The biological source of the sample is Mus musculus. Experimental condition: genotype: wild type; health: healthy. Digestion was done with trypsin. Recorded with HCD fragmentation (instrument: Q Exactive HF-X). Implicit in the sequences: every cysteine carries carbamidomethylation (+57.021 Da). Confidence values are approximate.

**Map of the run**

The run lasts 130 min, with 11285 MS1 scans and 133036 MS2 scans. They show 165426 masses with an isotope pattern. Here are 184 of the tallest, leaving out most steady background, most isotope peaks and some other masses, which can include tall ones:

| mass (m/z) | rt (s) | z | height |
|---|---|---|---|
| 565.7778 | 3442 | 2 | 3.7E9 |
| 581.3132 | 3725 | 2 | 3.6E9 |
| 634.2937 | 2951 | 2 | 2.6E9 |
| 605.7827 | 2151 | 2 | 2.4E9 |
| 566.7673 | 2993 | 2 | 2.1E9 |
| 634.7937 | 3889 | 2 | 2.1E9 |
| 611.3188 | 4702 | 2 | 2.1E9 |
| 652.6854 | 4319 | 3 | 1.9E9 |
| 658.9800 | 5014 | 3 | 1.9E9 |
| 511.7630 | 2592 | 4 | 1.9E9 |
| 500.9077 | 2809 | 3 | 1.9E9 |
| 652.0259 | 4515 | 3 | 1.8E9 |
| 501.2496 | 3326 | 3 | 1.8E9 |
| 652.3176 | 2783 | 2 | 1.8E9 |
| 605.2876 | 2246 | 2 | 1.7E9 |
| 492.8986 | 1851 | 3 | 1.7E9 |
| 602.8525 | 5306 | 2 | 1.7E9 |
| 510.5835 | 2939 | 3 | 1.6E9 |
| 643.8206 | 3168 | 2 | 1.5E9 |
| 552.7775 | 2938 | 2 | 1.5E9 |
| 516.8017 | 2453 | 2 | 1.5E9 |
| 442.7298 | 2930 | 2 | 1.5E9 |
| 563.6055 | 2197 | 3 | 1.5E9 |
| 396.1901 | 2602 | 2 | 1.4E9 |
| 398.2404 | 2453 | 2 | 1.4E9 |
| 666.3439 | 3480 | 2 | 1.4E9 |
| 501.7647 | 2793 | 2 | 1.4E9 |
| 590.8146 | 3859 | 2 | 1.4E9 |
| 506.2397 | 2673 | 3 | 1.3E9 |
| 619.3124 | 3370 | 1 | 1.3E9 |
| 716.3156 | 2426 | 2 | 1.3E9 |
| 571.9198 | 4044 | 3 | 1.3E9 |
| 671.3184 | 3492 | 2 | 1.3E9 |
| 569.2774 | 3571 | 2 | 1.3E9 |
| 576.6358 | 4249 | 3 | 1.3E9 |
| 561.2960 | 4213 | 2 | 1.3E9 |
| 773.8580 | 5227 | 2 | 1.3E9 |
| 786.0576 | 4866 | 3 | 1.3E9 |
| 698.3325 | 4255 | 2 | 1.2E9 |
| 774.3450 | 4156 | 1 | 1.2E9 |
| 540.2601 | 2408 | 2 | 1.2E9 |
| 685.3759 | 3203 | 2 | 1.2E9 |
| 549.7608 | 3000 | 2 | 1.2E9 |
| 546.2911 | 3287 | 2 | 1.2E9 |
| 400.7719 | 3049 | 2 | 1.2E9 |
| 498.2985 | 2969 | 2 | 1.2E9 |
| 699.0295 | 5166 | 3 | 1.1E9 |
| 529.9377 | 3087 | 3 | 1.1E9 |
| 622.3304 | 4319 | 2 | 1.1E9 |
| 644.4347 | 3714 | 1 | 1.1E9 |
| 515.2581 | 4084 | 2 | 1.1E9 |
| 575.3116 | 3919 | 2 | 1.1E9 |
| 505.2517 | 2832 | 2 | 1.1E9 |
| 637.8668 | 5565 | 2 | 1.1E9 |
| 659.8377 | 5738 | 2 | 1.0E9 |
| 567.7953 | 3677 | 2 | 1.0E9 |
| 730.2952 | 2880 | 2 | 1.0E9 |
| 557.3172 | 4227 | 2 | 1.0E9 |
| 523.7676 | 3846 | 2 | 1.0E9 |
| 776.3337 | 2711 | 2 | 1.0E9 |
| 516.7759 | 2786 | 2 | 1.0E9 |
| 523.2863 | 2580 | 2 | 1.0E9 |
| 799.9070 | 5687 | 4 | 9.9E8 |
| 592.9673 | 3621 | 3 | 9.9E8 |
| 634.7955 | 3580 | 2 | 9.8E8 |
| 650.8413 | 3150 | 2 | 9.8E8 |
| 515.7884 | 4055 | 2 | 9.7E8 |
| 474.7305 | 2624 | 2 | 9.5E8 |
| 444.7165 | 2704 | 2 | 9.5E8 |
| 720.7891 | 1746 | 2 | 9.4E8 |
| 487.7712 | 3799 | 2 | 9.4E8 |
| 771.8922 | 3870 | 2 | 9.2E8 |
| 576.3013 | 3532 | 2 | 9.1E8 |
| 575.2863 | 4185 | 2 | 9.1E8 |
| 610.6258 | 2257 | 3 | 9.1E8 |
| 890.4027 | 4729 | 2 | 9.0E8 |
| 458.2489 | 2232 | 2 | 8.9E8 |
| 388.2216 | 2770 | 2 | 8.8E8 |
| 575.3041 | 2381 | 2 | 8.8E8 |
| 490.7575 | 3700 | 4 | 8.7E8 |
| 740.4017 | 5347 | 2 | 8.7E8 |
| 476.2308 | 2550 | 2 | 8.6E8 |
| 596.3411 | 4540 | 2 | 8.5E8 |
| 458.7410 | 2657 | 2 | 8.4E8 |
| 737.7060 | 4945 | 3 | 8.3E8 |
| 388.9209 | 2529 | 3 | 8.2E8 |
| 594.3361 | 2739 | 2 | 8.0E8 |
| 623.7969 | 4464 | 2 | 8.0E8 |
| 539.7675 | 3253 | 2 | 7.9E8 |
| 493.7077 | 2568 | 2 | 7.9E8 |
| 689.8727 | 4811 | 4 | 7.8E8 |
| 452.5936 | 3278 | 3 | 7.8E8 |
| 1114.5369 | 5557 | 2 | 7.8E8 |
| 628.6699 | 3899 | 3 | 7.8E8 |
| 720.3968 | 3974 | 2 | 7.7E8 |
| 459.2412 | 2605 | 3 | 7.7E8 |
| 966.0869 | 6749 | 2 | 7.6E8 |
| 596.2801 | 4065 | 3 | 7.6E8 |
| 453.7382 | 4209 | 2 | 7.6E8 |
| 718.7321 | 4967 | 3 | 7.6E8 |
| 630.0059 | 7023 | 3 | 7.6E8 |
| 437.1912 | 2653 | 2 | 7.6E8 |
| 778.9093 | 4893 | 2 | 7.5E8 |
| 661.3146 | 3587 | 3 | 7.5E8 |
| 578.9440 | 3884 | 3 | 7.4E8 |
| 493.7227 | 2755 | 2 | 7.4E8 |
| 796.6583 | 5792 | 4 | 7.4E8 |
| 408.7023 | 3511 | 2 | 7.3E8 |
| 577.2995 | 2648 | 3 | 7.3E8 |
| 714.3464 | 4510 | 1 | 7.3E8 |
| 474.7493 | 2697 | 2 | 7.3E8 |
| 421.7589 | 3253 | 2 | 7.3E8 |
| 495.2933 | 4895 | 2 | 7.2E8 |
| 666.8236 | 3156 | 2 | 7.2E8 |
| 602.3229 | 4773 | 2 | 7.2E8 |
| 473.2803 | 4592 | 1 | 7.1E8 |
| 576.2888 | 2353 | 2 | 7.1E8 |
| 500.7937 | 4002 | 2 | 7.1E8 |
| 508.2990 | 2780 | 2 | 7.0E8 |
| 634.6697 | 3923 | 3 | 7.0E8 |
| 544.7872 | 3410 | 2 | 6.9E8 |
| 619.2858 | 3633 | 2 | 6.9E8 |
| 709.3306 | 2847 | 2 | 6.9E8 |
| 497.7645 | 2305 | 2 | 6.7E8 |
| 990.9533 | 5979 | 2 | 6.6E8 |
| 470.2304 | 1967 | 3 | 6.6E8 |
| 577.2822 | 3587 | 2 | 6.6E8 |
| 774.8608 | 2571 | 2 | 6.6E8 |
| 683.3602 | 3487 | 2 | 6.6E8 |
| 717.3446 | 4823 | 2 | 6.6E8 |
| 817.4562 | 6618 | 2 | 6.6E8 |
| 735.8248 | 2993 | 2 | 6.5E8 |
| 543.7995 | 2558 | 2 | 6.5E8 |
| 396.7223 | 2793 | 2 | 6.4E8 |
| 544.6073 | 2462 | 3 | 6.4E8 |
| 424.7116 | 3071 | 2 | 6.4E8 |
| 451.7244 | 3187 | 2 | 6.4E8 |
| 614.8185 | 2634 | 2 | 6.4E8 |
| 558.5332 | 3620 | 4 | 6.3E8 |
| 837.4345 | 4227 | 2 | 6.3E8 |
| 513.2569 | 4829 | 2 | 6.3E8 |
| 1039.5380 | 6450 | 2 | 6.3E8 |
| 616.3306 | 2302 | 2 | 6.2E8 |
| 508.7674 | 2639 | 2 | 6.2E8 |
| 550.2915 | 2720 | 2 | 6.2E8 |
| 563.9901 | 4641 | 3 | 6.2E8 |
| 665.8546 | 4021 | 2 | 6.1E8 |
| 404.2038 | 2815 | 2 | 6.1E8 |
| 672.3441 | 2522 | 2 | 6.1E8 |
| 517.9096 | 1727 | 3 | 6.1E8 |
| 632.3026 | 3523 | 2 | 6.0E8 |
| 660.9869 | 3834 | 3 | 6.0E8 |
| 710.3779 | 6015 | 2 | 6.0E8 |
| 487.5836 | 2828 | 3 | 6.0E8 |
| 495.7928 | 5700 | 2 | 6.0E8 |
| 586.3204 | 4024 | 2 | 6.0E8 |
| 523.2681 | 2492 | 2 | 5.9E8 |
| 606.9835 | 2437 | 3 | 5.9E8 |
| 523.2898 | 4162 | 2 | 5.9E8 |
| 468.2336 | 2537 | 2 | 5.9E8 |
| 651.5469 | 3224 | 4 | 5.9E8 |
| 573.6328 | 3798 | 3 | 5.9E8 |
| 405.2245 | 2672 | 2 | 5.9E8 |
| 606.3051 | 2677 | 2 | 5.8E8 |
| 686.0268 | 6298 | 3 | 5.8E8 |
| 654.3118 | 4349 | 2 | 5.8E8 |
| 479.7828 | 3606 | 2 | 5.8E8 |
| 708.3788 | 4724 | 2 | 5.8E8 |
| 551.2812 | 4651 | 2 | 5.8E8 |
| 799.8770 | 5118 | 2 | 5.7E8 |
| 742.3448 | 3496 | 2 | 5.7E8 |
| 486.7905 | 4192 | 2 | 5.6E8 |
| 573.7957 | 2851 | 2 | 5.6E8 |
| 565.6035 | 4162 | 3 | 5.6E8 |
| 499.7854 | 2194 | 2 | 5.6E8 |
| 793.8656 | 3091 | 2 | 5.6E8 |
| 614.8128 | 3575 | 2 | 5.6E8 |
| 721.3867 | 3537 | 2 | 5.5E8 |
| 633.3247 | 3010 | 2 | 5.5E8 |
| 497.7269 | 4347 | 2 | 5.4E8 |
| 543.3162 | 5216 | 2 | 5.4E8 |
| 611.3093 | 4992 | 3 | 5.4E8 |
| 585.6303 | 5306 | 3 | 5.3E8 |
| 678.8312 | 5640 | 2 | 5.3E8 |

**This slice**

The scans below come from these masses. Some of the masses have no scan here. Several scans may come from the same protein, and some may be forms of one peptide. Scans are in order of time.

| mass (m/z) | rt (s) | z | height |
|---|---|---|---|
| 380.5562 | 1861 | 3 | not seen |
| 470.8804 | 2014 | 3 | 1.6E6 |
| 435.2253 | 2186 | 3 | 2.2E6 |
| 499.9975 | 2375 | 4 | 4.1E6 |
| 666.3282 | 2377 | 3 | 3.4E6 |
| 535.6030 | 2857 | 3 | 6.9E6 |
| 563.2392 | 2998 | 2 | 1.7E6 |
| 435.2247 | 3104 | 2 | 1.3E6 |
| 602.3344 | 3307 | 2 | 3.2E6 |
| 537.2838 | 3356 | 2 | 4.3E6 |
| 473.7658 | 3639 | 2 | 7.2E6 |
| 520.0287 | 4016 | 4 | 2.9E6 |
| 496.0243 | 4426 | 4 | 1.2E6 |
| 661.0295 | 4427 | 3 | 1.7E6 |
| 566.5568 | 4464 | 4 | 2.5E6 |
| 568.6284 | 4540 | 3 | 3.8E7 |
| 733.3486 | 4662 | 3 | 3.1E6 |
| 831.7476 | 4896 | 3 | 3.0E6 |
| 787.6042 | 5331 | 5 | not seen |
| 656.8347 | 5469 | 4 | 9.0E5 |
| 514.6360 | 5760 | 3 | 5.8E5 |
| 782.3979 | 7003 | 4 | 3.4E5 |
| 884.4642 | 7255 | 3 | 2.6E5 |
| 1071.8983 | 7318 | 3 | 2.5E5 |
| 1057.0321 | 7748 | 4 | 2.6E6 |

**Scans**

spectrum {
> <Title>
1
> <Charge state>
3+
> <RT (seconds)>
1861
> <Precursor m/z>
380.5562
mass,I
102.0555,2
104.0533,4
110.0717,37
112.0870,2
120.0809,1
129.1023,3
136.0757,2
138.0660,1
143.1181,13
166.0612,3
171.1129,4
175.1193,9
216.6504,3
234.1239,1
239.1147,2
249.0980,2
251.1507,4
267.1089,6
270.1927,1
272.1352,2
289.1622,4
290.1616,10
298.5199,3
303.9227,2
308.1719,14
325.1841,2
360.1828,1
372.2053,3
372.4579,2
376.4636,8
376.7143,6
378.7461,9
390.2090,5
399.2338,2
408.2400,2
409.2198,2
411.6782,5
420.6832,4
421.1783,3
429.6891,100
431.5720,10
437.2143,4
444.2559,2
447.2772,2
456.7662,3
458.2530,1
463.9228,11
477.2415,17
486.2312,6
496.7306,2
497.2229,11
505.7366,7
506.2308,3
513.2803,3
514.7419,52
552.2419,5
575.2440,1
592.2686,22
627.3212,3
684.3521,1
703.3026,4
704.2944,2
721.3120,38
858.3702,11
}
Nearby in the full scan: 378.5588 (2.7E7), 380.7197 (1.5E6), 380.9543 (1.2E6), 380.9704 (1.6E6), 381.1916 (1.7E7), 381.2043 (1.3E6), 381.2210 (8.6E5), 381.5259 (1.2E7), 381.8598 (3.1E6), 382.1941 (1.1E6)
Peak labels:
* 175.12 = y(1) +R
* 444.26 = y(4) +PTA
* 408.24 = y(8)^2
* 456.77 = y(9)^2 +P
* 325.18 = b(3) +INP
* 399.23 = y(8)-18^2
* 112.09 = imm. R-17
Best match: INPSGVKPTAR
How sure: probable
Probably co-isolated: LGIHEDSTNR/3 at m/z 381.19, with b(2) 171.11, y(2) 289.16, y(3) 390.21, y(4) 477.24, y(5) 592.27, y(6) 721.31, y(7) 858.37

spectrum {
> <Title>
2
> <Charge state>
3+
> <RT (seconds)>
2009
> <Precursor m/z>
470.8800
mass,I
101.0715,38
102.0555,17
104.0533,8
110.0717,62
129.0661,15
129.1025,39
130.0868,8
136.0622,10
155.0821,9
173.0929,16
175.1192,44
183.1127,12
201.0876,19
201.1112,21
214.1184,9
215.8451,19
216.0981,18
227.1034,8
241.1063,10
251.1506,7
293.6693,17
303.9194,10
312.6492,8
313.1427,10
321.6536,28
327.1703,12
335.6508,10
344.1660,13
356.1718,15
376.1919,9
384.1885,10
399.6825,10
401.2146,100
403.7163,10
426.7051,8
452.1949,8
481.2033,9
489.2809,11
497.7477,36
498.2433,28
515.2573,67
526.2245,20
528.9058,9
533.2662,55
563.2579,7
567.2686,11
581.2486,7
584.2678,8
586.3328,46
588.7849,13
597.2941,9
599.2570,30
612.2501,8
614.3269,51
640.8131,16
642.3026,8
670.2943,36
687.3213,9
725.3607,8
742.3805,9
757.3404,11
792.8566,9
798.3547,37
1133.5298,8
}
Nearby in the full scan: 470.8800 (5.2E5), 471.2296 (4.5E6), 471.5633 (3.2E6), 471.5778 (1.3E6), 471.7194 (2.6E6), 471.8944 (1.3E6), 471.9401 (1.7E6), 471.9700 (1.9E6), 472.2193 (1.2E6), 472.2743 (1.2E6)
Peak labels:
* 563.26 = y(4)
* 251.15 = b(2) +HL
* 481.20 = b(4) +DD
* 241.11 = b(4)^2
* 612.25 = b(5) +M
* 129.10 = y(1)-18
* 130.09 = y(1)-17
* 101.07 = imm. Q
* 104.05 = imm. M
* 110.07 = imm. H
Best match: HLDDMVHCQQK
How sure: probable

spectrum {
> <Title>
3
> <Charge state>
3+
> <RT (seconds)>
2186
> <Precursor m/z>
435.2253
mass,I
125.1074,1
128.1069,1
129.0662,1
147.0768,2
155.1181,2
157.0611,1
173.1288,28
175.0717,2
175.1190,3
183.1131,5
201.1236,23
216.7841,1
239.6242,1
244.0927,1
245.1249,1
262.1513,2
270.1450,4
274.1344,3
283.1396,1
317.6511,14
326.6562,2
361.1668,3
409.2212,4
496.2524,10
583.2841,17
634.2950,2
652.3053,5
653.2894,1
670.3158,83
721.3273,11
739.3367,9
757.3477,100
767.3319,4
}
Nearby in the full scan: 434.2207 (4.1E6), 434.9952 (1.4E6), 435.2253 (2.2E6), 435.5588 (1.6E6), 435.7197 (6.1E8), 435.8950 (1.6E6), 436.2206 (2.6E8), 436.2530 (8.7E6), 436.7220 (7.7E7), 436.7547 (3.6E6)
Peak labels: -
Best match: unidentified

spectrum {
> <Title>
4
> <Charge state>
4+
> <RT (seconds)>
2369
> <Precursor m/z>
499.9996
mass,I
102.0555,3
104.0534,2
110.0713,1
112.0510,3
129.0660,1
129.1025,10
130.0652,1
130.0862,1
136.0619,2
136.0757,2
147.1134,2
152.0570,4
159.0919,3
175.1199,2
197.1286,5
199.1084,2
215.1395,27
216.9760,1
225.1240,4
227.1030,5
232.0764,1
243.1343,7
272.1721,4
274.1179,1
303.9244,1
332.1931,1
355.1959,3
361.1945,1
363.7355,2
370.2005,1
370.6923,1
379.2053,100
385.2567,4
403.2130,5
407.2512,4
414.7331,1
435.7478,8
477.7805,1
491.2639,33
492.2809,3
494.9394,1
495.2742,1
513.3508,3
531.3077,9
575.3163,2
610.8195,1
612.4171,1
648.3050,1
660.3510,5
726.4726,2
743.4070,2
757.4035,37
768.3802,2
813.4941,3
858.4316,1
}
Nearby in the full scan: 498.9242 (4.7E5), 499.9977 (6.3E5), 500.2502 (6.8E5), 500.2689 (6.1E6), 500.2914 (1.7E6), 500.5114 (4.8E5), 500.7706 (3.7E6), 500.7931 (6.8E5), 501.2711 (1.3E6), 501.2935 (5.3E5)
Peak labels:
* 147.11 = y(1) +K
* 332.19 = y(3) +QG
* 743.41 = y(7)
* 858.43 = y(8) +D
* 610.82 = y(11)^2 +AYK
* 361.19 = b(3) +MKT
* 648.31 = b(6) +ATD
* 129.10 = y(1)-18
* 130.09 = y(1)-17
* 102.06 = imm. E
* 104.05 = imm. M
* 136.08 = imm. Y
Best match: MKTATDEAYKDPSNLQGK
How sure: probable
Probably co-isolated: ELPEKMPR/2 at m/z 500.27, with y(1) 175.12, b(2) 243.13, y(2) 272.17, y(3) 403.21, y(4) 531.31, y(5) 660.35, y(6) 757.40

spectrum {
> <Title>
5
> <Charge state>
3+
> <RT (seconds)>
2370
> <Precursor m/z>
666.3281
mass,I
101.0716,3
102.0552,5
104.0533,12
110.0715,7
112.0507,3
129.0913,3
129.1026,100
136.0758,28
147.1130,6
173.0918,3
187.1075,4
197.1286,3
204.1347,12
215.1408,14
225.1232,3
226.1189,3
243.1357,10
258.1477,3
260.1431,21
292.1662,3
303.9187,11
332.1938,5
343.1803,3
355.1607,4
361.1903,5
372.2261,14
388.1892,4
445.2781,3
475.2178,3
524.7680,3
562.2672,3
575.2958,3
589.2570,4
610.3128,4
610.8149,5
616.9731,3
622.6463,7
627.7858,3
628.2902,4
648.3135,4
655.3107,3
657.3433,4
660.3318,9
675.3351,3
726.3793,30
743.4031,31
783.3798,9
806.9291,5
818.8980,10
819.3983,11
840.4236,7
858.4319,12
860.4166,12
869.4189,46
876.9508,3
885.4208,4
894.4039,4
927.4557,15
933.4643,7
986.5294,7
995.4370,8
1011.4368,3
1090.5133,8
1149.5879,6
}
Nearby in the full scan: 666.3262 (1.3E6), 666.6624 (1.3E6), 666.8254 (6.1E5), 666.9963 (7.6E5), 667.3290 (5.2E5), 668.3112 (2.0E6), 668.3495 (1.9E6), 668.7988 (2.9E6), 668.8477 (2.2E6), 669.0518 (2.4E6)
The same neutral mass as scan 4, at another charge and at about the same time. Shared peaks include scan 4's b(3), y(1), y(3), y(7), y(8) and y(11)^2.
Peak labels:
* 147.11 = y(1) +K
* 204.13 = y(2) +G
* 332.19 = y(3) +Q
* 445.28 = y(4) +L
* 743.40 = y(7) +PSN
* 858.43 = y(8) +D
* 986.53 = y(9) +K
* 1149.59 = y(10) +Y
* 575.30 = y(10)^2
* 610.81 = y(11)^2 +A
* 675.34 = y(12)^2 +E
* 783.38 = y(14)^2 +TD
* 818.90 = y(15)^2 +A
* 869.42 = y(16)^2 +T
* 933.46 = y(17)^2 +K
* 622.65 = y(17)^3
* 260.14 = b(2) +MK
* 361.19 = b(3) +T
* 1011.44 = b(9)
* 627.79 = b(11)^2 +KD
* 129.10 = y(1)-18
* 187.11 = y(2)-17
* 726.38 = y(7)-17
* 840.42 = y(8)-18
* 860.42 = y(16)-18^2
* 343.18 = b(3)-18
* 660.33 = parent-18^3
* 173.09 = internal TA
* 292.17 = internal YK
* 101.07 = imm. Q
* 102.06 = imm. E
* 104.05 = imm. M
* 136.08 = imm. Y
* 628.29 = b(11)^2 iso1
* 819.40 = y(15)^2 iso1
Best match: MKTATDEAYKDPSNLQGK
How sure: confident

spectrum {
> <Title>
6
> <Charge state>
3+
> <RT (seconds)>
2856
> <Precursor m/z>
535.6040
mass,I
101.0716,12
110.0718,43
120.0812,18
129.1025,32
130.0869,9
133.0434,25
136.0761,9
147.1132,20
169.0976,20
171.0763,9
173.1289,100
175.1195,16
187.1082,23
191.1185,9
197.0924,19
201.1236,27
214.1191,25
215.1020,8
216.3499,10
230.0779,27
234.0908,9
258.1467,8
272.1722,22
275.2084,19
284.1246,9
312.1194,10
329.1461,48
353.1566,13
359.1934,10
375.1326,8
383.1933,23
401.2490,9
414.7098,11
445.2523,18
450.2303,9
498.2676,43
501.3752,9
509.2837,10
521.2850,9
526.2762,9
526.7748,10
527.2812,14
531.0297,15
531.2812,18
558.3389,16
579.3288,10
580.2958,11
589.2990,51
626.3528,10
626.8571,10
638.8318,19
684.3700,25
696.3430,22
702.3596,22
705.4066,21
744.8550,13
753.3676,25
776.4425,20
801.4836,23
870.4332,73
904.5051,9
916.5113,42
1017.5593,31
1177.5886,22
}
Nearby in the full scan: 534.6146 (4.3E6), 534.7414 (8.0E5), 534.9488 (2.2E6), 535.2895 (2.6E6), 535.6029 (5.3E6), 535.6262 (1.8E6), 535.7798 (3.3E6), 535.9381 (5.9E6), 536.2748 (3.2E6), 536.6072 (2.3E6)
Peak labels:
* 147.11 = y(1) +K
* 275.21 = y(2) +K
* 501.38 = y(4) +LI
* 801.48 = y(7) +GQD
* 401.25 = y(7)^2
* 916.51 = y(8) +N(+0.98)
* 1017.56 = y(9) +T
* 509.28 = y(9)^2
* 1177.59 = y(10) +C
* 589.30 = y(10)^2
* 638.83 = y(11)^2 +V
* 696.34 = y(12)^2 +D
* 753.37 = y(13)^2 +N
* 214.12 = b(2) +VN
* 329.15 = b(3) +D
* 129.10 = y(1)-18
* 130.09 = y(1)-17
* 580.30 = y(10)-18^2
* 744.86 = y(13)-17^2
* 197.09 = b(2)-17
* 312.12 = b(3)-17
* 375.13 = internal DVC
* 101.07 = imm. Q
* 133.04 = imm. C(cam)
Best match: VNDVCTN(+0.98)GQDLIKK
How sure: confident

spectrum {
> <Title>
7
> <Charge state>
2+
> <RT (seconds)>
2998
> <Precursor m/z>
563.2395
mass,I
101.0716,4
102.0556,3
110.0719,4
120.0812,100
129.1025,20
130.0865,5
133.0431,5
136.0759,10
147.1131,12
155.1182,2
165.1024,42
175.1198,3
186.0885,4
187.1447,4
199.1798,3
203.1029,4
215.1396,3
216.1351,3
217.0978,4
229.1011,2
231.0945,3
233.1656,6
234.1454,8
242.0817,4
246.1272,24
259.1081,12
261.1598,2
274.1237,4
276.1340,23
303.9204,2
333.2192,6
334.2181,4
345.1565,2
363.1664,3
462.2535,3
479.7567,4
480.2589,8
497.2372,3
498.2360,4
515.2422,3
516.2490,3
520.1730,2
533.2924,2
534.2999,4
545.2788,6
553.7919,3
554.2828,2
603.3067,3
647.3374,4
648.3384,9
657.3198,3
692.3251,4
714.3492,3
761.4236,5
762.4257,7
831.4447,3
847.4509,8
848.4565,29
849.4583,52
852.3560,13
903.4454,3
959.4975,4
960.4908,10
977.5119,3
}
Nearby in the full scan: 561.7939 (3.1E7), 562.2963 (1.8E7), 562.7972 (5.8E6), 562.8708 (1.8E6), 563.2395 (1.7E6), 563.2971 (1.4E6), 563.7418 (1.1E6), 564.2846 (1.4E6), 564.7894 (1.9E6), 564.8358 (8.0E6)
Peak labels:
* 147.11 = y(1) +K
* 692.33 = y(5)
* 852.36 = y(6) +C
* 274.12 = b(2) +CI
* 129.10 = y(1)-18
* 130.09 = y(1)-17
* 133.04 = a(1)
* 246.13 = a(2)
* 102.06 = imm. E
Best match: CICTEEWK
How sure: probable
Probably co-isolated: FQSLNAEVSK/2 at m/z 561.80, with y(2) 234.15, b(2) 276.13, b(3) 363.17, y(4) 462.25, y(5) 533.29, y(6) 647.34, y(8) 847.45

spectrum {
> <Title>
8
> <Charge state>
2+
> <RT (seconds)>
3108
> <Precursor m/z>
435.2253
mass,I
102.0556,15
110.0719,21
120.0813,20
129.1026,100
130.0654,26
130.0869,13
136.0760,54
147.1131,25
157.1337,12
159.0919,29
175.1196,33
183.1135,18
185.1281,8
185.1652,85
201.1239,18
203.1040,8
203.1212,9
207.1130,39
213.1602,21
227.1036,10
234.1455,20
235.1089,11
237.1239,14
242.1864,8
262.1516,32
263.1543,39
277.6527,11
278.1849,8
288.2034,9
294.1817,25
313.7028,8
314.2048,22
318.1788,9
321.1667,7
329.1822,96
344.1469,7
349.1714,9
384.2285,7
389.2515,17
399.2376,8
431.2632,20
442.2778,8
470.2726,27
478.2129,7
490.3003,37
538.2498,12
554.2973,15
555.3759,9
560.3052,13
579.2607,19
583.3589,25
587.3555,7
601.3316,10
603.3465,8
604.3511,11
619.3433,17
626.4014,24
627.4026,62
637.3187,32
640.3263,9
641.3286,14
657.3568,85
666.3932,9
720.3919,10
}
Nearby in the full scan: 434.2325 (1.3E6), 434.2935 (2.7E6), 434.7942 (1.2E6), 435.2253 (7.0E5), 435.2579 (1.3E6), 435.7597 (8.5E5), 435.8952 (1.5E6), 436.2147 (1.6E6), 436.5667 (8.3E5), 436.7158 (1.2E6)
Peak labels:
* 147.11 = y(1) +K
* 294.18 = y(2) +F
* 554.30 = y(4) +PY
* 277.65 = y(4)^2
* 641.33 = y(5) +S
* 321.17 = y(5)^2
* 129.10 = y(1)-18
* 130.09 = y(1)-17
* 102.06 = a(1)
* 201.12 = a(2)
* 120.08 = imm. F
* 136.08 = imm. Y
Best match: EVSPYFK
How sure: probable
Probably co-isolated: LREALTETTLR/3 at m/z 434.92, with y(1) 175.12, y(2) 288.20, y(3) 389.25, b(3) 399.24, b(4) 470.27, y(4) 490.30, b(5) 583.36, y(5) 619.34, y(6) 720.39

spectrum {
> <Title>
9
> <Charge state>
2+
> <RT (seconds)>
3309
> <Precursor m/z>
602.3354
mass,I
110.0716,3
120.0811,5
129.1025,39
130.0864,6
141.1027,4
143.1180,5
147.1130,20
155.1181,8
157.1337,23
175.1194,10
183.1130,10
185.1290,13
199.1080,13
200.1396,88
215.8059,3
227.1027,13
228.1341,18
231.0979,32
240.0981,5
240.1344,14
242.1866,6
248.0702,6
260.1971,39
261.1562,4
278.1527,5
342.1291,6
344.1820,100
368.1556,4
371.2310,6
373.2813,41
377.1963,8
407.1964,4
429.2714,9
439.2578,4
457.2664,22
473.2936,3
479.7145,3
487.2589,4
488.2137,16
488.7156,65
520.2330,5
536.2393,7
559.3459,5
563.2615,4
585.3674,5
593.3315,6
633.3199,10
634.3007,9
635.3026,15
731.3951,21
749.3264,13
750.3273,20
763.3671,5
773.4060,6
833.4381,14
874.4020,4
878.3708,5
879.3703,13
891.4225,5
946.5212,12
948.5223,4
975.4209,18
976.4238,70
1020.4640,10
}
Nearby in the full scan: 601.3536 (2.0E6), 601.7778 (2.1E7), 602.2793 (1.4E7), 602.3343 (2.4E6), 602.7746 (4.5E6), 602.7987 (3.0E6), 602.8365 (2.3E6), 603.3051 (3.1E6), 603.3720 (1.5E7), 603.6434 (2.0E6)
Peak labels:
* 175.12 = y(1) +R
* 520.23 = y(4) +SEE
* 633.32 = y(5) +L
* 833.44 = y(7) +SI
* 946.52 = y(8) +L
* 371.23 = b(3) +EKL
* 240.13 = b(2)-18
* 593.33 = parent-18^2
Best match: EKLSILSEER
How sure: probable
Probably co-isolated: ALEQQVEEMK/2 at m/z 602.80, with y(1) 147.11, b(2) 185.13, y(2) 278.15, y(3) 407.20, y(4) 536.24, y(6) 763.37, y(7) 891.42, y(8) 1020.46

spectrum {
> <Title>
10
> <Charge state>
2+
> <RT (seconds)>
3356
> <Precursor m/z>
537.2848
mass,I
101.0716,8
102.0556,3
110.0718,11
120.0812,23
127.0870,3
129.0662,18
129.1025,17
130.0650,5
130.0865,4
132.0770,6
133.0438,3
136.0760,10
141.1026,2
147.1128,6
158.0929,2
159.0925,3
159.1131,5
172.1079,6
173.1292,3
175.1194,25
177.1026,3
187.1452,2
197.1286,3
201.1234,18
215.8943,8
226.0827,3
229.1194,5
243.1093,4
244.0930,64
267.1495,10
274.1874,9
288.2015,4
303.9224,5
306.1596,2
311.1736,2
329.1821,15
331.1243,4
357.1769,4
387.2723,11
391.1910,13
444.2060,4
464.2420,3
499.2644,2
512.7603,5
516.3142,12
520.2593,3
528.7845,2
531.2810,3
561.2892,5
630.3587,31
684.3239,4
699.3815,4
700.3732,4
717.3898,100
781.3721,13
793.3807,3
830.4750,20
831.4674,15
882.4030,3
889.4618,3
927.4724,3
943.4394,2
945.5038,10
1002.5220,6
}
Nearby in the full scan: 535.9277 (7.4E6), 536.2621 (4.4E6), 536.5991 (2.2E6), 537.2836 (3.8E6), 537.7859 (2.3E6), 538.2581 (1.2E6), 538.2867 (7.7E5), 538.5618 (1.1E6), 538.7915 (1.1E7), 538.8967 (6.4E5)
Peak labels:
* 175.12 = y(1) +R
* 274.19 = y(2) +V
* 387.27 = y(3) +L
* 516.31 = y(4) +E
* 630.36 = y(5) +N
* 717.39 = y(6) +S
* 830.48 = y(7) +L
* 945.50 = y(8) +D
* 1002.52 = y(9) +G
* 129.07 = b(2) +AG
* 244.09 = b(3) +D
* 357.18 = b(4) +L
* 444.21 = b(5) +S
* 158.09 = y(1)-17
* 699.38 = y(6)-18
* 226.08 = b(3)-18
* 101.07 = a(2)
* 329.18 = a(4)
* 173.13 = internal LS-28
* 201.12 = internal LS
* 229.12 = internal DL
* 331.12 = internal SNE
* 102.06 = imm. E
Best match: AGDLSNELVR
How sure: confident

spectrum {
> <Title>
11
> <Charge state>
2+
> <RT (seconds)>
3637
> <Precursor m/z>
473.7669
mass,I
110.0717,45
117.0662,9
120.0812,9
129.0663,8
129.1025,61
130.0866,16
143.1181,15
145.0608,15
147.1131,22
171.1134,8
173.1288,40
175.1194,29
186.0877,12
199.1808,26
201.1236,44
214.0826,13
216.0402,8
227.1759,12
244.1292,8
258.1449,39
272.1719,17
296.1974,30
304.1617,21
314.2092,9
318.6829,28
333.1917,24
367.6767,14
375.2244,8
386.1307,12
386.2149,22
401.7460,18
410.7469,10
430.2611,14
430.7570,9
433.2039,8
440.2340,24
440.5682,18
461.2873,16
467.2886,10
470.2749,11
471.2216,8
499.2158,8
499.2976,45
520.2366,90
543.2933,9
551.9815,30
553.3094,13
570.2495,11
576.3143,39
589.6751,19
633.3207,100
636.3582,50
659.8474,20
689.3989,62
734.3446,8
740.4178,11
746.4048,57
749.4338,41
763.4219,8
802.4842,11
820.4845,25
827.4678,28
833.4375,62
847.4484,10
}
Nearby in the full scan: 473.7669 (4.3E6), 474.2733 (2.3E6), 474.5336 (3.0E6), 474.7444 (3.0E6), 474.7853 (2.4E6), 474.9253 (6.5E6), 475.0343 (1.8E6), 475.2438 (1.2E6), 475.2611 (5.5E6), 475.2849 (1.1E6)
Against scan 9, the neutral mass is about 257.14 Da lighter. Shared peaks include that scan's y(1), y(4), y(5) and y(7).
Peak labels:
* 175.12 = y(1) +R
* 304.16 = y(2) +E
* 433.20 = y(3) +E
* 520.24 = y(4) +S
* 633.32 = y(5) +L
* 746.40 = y(6) +I
* 833.44 = y(7) +S
* 201.12 = b(2) +LS
* 314.21 = b(3) +I
* 296.20 = b(3)-18
* 173.13 = a(2)
Best match: LSILSEER
How sure: confident

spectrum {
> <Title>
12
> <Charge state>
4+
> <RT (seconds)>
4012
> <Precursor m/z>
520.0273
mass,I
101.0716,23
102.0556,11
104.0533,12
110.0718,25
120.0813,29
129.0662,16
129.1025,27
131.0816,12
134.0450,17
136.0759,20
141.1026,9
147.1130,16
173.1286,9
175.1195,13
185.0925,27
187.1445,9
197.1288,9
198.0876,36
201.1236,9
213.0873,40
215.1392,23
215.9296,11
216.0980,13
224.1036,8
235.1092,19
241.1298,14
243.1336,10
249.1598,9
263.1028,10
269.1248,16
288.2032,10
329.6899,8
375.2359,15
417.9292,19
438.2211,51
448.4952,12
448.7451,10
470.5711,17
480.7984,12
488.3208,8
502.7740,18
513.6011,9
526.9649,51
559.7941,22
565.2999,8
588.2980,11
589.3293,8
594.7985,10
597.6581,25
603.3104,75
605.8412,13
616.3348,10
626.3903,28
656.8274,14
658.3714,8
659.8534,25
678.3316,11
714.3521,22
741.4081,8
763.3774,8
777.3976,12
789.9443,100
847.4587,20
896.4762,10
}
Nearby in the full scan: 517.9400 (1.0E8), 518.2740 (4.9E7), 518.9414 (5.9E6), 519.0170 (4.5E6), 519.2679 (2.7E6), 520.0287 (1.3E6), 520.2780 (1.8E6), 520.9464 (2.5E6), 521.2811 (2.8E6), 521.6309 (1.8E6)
Peak labels:
* 175.12 = y(1) +R
* 288.20 = y(2) +L
* 658.37 = y(5) +PCL
* 329.69 = y(5)^2
* 626.39 = y(10)^2
* 417.93 = y(10)^3
* 789.94 = y(13)^2 +PDD
* 526.96 = y(13)^3
* 847.46 = y(14)^2 +D
* 597.66 = y(15)^3 +P
* 129.07 = b(2) +GA
* 216.10 = b(3) +S
* 198.09 = b(3)-18
* 269.12 = b(4)-18
* 101.07 = a(2)
Best match: GASAPDPDDVRPLKPCLLR
How sure: confident

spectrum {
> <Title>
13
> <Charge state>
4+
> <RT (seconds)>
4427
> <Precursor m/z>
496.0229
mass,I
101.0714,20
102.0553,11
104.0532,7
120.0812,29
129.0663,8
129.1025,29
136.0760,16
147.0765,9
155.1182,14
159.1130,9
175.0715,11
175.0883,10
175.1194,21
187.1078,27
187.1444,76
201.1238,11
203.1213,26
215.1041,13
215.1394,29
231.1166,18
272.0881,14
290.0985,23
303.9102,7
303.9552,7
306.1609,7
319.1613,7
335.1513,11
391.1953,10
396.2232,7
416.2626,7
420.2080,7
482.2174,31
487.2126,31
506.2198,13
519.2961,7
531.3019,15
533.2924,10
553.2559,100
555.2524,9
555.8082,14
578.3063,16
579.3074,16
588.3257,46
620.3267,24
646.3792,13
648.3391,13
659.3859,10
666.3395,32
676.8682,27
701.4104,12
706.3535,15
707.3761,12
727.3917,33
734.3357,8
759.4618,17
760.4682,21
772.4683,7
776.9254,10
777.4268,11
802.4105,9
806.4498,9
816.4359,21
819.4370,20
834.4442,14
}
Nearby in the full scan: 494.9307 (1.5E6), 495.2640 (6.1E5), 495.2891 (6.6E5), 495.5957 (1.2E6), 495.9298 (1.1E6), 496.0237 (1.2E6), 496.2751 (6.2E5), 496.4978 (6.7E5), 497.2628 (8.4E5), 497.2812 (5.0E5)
Peak labels:
* 175.12 = y(1) +R
* 416.26 = y(3) +QI
* 659.39 = y(5) +KD
* 772.47 = y(6) +I
* 555.81 = y(9)^2 +NSH
* 620.33 = y(10)^2 +E
* 676.87 = y(11)^2 +L
* 727.39 = y(12)^2 +T
* 776.93 = y(13)^2 +V
* 834.44 = y(14)^2 +D
* 215.14 = b(2) +TL
* 187.14 = a(2)
* 101.07 = imm. Q
* 102.06 = imm. E
* 777.43 = y(13)^2 iso1
Best match: TLVDVTLENSHIKDQIR
How sure: confident
Probably co-isolated: VMILITDGK/2 at m/z 495.29, with b(2) 231.12, y(3) 319.16, y(4) 420.21, y(5) 533.29, y(6) 646.38, y(7) 759.46

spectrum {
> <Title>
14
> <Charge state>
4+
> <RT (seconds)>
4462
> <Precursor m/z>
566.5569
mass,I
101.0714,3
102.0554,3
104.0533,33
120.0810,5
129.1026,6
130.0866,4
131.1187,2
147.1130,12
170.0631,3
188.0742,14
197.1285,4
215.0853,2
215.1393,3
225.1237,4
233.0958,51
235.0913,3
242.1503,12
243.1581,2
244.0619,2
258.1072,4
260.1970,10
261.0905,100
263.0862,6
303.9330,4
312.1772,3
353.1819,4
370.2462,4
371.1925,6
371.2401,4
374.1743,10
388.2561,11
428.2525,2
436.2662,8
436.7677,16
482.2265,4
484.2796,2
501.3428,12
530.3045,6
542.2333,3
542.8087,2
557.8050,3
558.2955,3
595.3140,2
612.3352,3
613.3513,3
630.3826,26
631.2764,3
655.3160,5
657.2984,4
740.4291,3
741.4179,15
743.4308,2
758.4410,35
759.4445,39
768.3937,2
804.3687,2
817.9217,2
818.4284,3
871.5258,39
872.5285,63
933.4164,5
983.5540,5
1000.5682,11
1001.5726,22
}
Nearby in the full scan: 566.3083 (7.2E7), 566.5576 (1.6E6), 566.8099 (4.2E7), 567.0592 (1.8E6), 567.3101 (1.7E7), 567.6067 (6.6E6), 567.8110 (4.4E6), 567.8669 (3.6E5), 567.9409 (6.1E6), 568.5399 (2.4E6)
Peak labels: -
Best match: none found
Seems to contain ions of: MELQEIQLK/2 at m/z 566.31, with y(1) 147.11, y(2) 260.20, b(2) 261.09, b(3) 374.17, y(3) 388.26, y(4) 501.34, y(5) 630.38, b(5) 631.28, y(6) 758.44, y(7) 871.53, y(8) 1000.57

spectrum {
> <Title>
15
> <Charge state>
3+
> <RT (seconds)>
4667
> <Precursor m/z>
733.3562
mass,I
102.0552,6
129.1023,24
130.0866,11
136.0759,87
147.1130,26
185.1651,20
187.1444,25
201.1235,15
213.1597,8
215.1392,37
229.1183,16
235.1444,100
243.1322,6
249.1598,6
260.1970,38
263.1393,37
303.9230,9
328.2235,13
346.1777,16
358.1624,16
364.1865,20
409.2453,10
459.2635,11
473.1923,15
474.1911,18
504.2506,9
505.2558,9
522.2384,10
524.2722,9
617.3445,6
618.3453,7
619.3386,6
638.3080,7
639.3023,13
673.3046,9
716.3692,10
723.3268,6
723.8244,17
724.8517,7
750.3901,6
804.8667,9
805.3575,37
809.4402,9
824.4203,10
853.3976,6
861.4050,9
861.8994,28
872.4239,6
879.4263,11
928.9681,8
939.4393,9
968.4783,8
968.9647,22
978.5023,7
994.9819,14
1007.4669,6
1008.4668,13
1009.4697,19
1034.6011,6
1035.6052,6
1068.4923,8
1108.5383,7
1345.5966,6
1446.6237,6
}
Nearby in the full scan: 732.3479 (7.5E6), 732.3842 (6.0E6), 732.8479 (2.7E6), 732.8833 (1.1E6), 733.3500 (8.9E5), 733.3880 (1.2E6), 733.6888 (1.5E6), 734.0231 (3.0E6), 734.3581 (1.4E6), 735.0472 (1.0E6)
Peak labels:
* 147.11 = y(1) +K
* 409.25 = y(3) +YV
* 524.27 = y(4) +D
* 639.30 = y(5) +N(+0.98)
* 824.42 = y(7) +GK
* 723.33 = y(12)^2
* 804.87 = y(13)^2 +Y
* 861.41 = y(14)^2 +I
* 968.48 = y(16)^2 +TL
* 263.14 = b(2) +YV
* 364.19 = b(3) +T
* 129.10 = y(1)-18
* 130.09 = y(1)-17
* 346.18 = b(3)-18
* 459.26 = b(4)-18
* 235.14 = a(2)
* 328.22 = internal TLI
* 102.06 = imm. E
* 136.08 = imm. Y
Best match: YVTLIYTNYENGKN(+0.98)DYVK
How sure: probable
Other contenders: YVTLIYTNYEN(+0.98)GKNDYVK, unlikely
The doubt is over which residue is modified.

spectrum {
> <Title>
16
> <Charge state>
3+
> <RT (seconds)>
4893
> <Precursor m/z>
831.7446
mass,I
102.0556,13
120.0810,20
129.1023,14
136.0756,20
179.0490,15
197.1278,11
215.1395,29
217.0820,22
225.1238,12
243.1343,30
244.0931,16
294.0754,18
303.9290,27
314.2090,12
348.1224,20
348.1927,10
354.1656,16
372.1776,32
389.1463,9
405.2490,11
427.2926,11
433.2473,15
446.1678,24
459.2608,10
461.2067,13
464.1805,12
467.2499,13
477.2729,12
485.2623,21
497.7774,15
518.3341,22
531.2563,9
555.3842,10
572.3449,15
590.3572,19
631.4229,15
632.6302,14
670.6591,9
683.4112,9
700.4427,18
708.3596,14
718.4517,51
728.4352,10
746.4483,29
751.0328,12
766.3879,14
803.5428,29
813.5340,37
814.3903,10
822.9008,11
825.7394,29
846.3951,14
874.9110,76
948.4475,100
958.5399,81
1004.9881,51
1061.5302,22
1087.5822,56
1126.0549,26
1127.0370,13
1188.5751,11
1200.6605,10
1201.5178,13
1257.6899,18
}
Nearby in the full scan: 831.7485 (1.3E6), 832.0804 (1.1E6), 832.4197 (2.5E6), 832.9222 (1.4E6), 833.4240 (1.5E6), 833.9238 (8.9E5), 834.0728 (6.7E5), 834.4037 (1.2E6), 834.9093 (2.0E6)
Peak labels:
* 497.78 = y(9)^2
* 766.39 = y(14)^2
* 846.40 = y(15)^2 +C
* 874.91 = y(16)^2 +G
* 948.45 = y(17)^2 +F
* 1004.99 = y(18)^2 +L
* 1061.53 = y(19)^2 +L
* 1126.05 = y(20)^2 +E
* 751.03 = y(20)^3
* 243.13 = b(2) +EL
* 372.18 = b(3) +E
* 485.26 = b(4) +L
* 225.12 = b(2)-18
* 354.17 = b(3)-18
* 467.25 = b(4)-18
* 102.06 = a(1)
* 215.14 = a(2)
* 825.74 = parent-18^3
* 244.09 = internal GDA
* 120.08 = imm. F
Best match: ELELLFGCHVEGDAAETPPRPR
How sure: probable

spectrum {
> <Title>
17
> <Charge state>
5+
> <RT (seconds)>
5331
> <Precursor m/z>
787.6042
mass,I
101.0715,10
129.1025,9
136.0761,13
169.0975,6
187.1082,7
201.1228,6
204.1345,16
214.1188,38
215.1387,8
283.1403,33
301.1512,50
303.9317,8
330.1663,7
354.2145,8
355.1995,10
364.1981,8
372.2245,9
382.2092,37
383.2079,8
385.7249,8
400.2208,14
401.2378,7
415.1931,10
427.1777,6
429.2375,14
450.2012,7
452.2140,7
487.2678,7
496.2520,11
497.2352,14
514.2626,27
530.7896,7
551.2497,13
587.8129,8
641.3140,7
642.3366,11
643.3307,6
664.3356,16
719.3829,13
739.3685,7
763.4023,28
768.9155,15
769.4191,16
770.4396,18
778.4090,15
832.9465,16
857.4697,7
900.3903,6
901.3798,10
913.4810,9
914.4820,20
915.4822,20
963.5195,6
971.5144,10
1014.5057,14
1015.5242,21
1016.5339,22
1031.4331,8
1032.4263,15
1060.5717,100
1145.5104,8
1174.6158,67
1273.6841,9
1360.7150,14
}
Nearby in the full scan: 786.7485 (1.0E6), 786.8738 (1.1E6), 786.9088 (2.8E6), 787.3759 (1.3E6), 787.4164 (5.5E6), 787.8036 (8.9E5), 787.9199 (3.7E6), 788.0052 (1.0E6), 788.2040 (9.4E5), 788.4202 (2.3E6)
Peak labels:
* 204.13 = y(2) +GK
* 770.44 = y(7)
* 385.72 = y(7)^2
* 857.47 = y(8) +S
* 429.24 = y(8)^2
* 971.51 = y(9) +N
* 1014.51 = y(19)^2
* 187.11 = b(2) +VS
* 642.34 = b(11)^2
* 719.38 = b(13)^2 +PG
* 768.92 = b(14)^2 +V
* 832.95 = b(15)^2 +Q
* 129.10 = y(1)-18
* 169.10 = b(2)-18
* 914.48 = b(8)-18
* 355.20 = internal KPE
* 382.21 = internal PGVQ
* 101.07 = imm. Q
* 136.08 = imm. Y
* 769.42 = b(14)^2 iso1
* 915.48 = b(8)-18 iso1
Best match: VSMKPEFLHLTPGVQLETGGDHLGQQYNSPQEVIGK
How sure: probable
Probably co-isolated: VNSVNPTVVLTDMGK/2 at m/z 787.42, with b(2) 214.12, b(3) 301.15, b(4) 400.22, y(4) 450.20, b(5) 514.26, y(5) 551.25, y(6) 664.34, y(7) 763.40, y(9) 963.52, y(10) 1060.57, y(11) 1174.62, y(12) 1273.68, y(13) 1360.72

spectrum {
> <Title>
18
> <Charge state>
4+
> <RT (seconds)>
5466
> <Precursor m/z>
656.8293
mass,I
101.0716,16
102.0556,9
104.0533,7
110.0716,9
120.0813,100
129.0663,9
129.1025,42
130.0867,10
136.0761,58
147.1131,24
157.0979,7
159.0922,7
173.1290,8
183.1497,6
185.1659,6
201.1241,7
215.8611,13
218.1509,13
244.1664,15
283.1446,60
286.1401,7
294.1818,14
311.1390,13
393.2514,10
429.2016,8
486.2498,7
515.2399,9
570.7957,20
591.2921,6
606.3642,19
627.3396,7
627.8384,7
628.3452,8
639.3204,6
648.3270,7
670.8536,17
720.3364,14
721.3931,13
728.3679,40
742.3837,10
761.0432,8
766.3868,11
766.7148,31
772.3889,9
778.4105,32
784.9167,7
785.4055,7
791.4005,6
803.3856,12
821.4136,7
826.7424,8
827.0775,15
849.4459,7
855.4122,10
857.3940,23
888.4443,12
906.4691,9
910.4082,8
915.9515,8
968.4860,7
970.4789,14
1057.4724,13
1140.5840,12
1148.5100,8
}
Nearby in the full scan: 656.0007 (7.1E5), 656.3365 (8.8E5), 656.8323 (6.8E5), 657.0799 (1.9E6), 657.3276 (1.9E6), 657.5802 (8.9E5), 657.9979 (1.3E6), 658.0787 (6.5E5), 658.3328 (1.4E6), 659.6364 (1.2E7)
Peak labels:
* 147.11 = y(1) +K
* 294.18 = y(2) +F
* 393.25 = y(3) +V
* 606.36 = y(6) +GGV
* 721.39 = y(7) +N(+0.98)
* 778.41 = y(8) +G
* 849.45 = y(9) +A
* 906.47 = y(10) +G
* 157.10 = b(2) +VG
* 286.14 = b(3) +E
* 1148.51 = b(10)
* 803.39 = b(14)^2
* 888.44 = b(16)^2 +LG
* 826.74 = b(24)^3
* 130.09 = y(1)-17
* 129.10 = a(2)
* 102.06 = imm. E
* 120.08 = imm. F
* 827.08 = b(24)^3 iso1
Best match: VGELKDDDFEKISELGAGN(+0.98)GGVVFK
How sure: confident

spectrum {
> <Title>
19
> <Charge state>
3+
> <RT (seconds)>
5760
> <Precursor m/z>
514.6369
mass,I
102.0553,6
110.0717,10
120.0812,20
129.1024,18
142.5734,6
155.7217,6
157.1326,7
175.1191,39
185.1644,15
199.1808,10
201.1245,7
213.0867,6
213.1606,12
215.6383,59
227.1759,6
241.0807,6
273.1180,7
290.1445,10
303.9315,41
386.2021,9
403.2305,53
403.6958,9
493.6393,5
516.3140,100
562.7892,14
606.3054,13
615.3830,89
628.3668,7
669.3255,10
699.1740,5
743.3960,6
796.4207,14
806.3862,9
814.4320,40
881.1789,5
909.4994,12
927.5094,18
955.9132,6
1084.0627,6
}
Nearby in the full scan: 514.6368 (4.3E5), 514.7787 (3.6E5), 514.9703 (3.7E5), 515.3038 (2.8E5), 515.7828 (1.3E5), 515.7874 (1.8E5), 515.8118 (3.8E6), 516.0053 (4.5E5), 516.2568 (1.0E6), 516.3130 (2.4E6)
Peak labels:
* 175.12 = y(1) +R
* 290.14 = y(2) +D
* 403.23 = y(3) +L
* 516.31 = y(4) +L
* 615.38 = y(5) +V
* 628.37 = b(6)
* 743.40 = b(7) +D
* 814.43 = b(8) +A
* 927.51 = b(9) +I
* 273.12 = y(2)-17
* 386.20 = y(3)-17
* 796.42 = b(8)-18
* 909.50 = b(9)-18
* 102.06 = a(1)
* 185.16 = internal IV-28
* 199.18 = internal LL-28
* 201.12 = internal VT
* 213.16 = internal IV
* 227.18 = internal LL
Best match: EGLKVTDAIVLLDR
How sure: confident

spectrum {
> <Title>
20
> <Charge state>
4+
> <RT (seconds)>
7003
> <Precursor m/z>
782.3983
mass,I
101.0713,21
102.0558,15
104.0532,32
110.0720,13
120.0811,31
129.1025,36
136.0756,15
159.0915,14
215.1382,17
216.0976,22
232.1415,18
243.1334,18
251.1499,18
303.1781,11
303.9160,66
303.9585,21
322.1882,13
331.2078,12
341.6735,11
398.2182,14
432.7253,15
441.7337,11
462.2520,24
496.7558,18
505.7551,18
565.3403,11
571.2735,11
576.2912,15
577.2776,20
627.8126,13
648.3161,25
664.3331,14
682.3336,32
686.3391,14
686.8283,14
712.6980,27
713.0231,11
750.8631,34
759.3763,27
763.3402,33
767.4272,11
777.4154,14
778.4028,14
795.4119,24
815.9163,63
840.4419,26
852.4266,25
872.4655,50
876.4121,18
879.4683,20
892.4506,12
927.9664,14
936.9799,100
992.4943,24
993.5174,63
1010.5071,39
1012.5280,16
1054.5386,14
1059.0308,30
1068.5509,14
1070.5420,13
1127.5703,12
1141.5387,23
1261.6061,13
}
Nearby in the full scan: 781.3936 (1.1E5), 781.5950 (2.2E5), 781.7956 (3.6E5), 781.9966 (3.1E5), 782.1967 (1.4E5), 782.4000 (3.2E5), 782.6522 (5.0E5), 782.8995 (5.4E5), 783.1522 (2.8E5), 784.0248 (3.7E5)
Peak labels:
* 232.14 = y(2) +GR
* 331.21 = y(3) +V
* 462.25 = y(4) +M
* 577.28 = y(5) +D
* 648.32 = y(6) +A
* 763.34 = y(7) +D
* 876.41 = y(8) +I
* 1261.61 = y(11) +QEK
* 759.38 = y(13)^2 +QQ
* 815.92 = y(14)^2 +L
* 872.47 = y(15)^2 +I
* 936.98 = y(16)^2 +E
* 993.52 = y(17)^2 +L
* 1059.03 = y(18)^2 +M
* 251.15 = b(2) +LH
* 322.19 = b(3) +A
* 682.33 = b(6) +VCT
* 341.67 = b(6)^2
* 795.41 = b(7) +L
* 398.22 = b(7)^2
* 441.73 = b(8)^2 +S
* 1010.51 = b(9) +Q
* 505.76 = b(9)^2
* 1141.54 = b(10) +M
* 571.27 = b(10)^2
* 627.81 = b(11)^2 +L
* 686.34 = y(12)-18^2
* 686.83 = y(12)-17^2
* 750.86 = y(13)-17^2
* 927.97 = y(16)-18^2
* 664.33 = b(6)-18
* 777.42 = b(7)-18
* 432.73 = b(8)-18^2
* 992.49 = b(9)-18
* 496.76 = b(9)-18^2
* 767.43 = a(7)
* 215.14 = internal TL
* 216.10 = internal SQ
* 243.13 = internal LE
* 101.07 = imm. Q
* 102.06 = imm. E
* 104.05 = imm. M
* 110.07 = imm. H
Best match: LHAVCTLSQMLEILQQQEKIDADMVGR
How sure: confident

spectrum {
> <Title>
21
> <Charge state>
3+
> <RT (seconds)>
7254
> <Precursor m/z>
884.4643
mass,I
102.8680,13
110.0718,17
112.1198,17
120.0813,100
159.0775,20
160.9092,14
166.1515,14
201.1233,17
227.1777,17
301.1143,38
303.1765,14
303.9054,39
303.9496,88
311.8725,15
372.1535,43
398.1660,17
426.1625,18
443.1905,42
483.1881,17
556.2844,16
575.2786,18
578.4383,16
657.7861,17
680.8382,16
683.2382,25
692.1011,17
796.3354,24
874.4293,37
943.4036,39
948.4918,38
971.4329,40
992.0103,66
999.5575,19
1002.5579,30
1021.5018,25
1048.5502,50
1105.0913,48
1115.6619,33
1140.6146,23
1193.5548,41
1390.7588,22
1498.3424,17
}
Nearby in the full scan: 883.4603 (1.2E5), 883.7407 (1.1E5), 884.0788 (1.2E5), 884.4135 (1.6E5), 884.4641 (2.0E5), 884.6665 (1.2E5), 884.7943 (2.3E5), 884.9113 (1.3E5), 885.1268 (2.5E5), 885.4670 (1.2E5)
Peak labels:
* 303.18 = y(2) +QR
* 1002.56 = y(8)
* 1115.66 = y(9) +L
* 1390.76 = y(11) +FQ
* 948.49 = y(15)^2
* 992.01 = y(16)^2 +S
* 1048.55 = y(17)^2 +L
* 1105.09 = y(18)^2 +L
* 1140.61 = y(19)^2 +A
* 301.11 = b(3) +DAN
* 372.15 = b(4) +A
* 443.19 = b(5) +A
* 426.16 = b(5)-17
* 159.08 = a(2)
* 201.12 = internal LS
* 120.08 = imm. F
Best match: DANAALLSNYEVFQLLTDLKEQR
How sure: probable

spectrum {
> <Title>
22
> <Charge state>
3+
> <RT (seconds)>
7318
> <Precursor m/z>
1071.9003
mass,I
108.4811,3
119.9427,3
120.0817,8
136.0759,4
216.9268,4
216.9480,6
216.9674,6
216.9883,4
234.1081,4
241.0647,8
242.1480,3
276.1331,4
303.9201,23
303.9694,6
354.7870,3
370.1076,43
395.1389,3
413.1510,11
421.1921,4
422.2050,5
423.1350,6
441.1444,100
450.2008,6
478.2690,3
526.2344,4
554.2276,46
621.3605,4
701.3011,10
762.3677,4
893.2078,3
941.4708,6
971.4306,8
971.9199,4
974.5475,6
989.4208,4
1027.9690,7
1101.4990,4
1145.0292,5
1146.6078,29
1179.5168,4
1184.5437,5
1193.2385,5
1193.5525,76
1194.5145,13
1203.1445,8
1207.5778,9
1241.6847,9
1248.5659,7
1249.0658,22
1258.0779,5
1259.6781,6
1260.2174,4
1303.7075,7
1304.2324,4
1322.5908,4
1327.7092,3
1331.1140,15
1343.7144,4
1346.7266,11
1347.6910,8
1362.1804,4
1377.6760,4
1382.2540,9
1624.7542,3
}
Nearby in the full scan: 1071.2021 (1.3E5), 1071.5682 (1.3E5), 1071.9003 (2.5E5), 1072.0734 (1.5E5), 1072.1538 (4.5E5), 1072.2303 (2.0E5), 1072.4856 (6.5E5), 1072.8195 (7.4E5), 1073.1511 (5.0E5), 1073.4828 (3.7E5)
Peak labels: -
Best match: not identified

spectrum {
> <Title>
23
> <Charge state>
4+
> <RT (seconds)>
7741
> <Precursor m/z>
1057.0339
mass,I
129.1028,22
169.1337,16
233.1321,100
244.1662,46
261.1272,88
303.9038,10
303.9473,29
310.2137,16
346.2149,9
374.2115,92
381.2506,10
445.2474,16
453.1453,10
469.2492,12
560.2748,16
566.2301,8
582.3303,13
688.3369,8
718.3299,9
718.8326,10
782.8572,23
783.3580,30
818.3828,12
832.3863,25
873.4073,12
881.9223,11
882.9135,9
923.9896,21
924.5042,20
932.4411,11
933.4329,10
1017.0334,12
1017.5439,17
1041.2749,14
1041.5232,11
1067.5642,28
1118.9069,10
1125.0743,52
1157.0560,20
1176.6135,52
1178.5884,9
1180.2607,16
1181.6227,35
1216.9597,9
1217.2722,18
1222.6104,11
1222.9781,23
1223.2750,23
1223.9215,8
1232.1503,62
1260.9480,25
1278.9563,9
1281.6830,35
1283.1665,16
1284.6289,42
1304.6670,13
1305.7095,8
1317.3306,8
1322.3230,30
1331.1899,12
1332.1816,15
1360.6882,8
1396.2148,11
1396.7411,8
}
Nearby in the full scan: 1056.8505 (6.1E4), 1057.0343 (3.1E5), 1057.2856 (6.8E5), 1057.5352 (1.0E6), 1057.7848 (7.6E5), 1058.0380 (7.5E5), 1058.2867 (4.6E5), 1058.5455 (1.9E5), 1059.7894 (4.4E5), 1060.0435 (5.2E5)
Peak labels:
* 244.17 = y(2) +PK
* 1176.61 = y(10)
* 923.99 = y(16)^2
* 1017.03 = y(17)^2 +W
* 1067.56 = y(18)^2 +T
* 1125.07 = y(19)^2 +D
* 1181.62 = y(20)^2 +I
* 1232.15 = y(21)^2 +T
* 1281.68 = y(22)^2 +V
* 1331.19 = y(23)^2 +V
* 1222.61 = y(31)^3
* 1260.95 = y(32)^3 +D
* 1284.63 = y(33)^3 +A
* 1322.32 = y(34)^3 +L
* 261.13 = b(2) +M(+15.99)L
* 374.21 = b(3) +L
* 445.25 = b(4) +A
* 560.27 = b(5) +D
* 688.34 = b(6) +Q
* 873.41 = b(8) +GQ
* 718.33 = b(12)^2
* 782.86 = b(13)^2 +E
* 832.39 = b(14)^2 +V
* 881.92 = b(15)^2 +V
* 932.44 = b(16)^2 +T
* 129.10 = y(1)-18
* 310.21 = b(3)-64
* 381.25 = b(4)-64
* 233.13 = a(2)
* 346.21 = a(3)
* 718.83 = b(12)^2 iso1
* 783.36 = b(13)^2 iso1
* 1017.54 = y(17)^2 iso1
Best match: M(+15.99)LLADQGQSW(+31.99)KEEVVTIDTWMQGLLKPTCLYGQLPK
How sure: unlikely

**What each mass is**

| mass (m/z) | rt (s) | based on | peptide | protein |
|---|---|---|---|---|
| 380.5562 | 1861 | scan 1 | INPSGVKPTAR | Klhdc4 |
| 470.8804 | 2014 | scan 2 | HLDDMVHCQQK | Myzap |
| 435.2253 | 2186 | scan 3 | not assigned | - |
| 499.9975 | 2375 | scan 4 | MKTATDEAYKDPSNLQGK | Sptan1 |
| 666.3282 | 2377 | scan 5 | MKTATDEAYKDPSNLQGK | Sptan1 |
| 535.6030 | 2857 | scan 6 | VNDVCTN(+0.98)GQDLIKK | Sptan1 |
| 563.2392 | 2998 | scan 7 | CICTEEWK | Adgrg7 |
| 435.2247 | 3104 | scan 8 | EVSPYFK | Snta1 |
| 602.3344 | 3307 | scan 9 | EKLSILSEER | Sptan1 |
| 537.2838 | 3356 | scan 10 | AGDLSNELVR | Tns3 |
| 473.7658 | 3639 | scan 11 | LSILSEER | Sptan1 |
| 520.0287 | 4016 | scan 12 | GASAPDPDDVRPLKPCLLR | Dffa |
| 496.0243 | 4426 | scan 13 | TLVDVTLENSHIKDQIR | Myzap |
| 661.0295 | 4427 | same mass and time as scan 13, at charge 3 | TLVDVTLENSHIKDQIR | Myzap |
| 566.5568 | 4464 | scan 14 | not assigned | - |
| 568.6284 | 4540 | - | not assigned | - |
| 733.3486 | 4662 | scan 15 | YVTLIYTNYENGKN(+0.98)DYVK (site uncertain) | Gstp1 |
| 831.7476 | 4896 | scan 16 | ELELLFGCHVEGDAAETPPRPR | Map2k1 |
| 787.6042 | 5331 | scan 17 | VSMKPEFLHLTPGVQLETGGDHLGQQYNSPQEVIGK | Umps |
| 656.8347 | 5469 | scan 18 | VGELKDDDFEKISELGAGN(+0.98)GGVVFK | Map2k1 |
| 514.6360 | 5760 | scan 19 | EGLKVTDAIVLLDR | Umps |
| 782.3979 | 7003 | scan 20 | LHAVCTLSQMLEILQQQEKIDADMVGR | Umps |
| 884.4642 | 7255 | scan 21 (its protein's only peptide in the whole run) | DANAALLSNYEVFQLLTDLKEQR | Crcp (rests on one peptide) |
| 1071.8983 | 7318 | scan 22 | not assigned | - |
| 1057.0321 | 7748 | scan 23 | M(+15.99)LLADQGQSW(+31.99)KEEVVTIDTWMQGLLKPTCLYGQLPK (only a guess) | Gstp1 (or a close relative), if the peptide is right |

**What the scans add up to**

- Scans 2 and 13: 2 peptides of Myocardial zonula adherens protein (Myzap, Q3UIJ9). These scans cover residues 177-193 and 355-365 of its 466 residues.
- Scans 4, 5, 6, 9 and 11: 4 peptides of Spectrin alpha chain, non-erythrocytic 1 (Sptan1, P16546). These scans cover residues 440-449, 593-610 and 1926-1939 of its 2472 residues.
- Scans 16 and 18: 2 peptides of Dual specificity mitogen-activated protein kinase kinase 1 (Map2k1, P31938). These scans cover residues 60-84 and 270-291 of its 393 residues.
- Scans 17, 19 and 20: 3 peptides of Uridine 5'-monophosphate synthase (Umps, P13439). These scans cover residues 142-155, 170-196 and 406-441 of its 481 residues.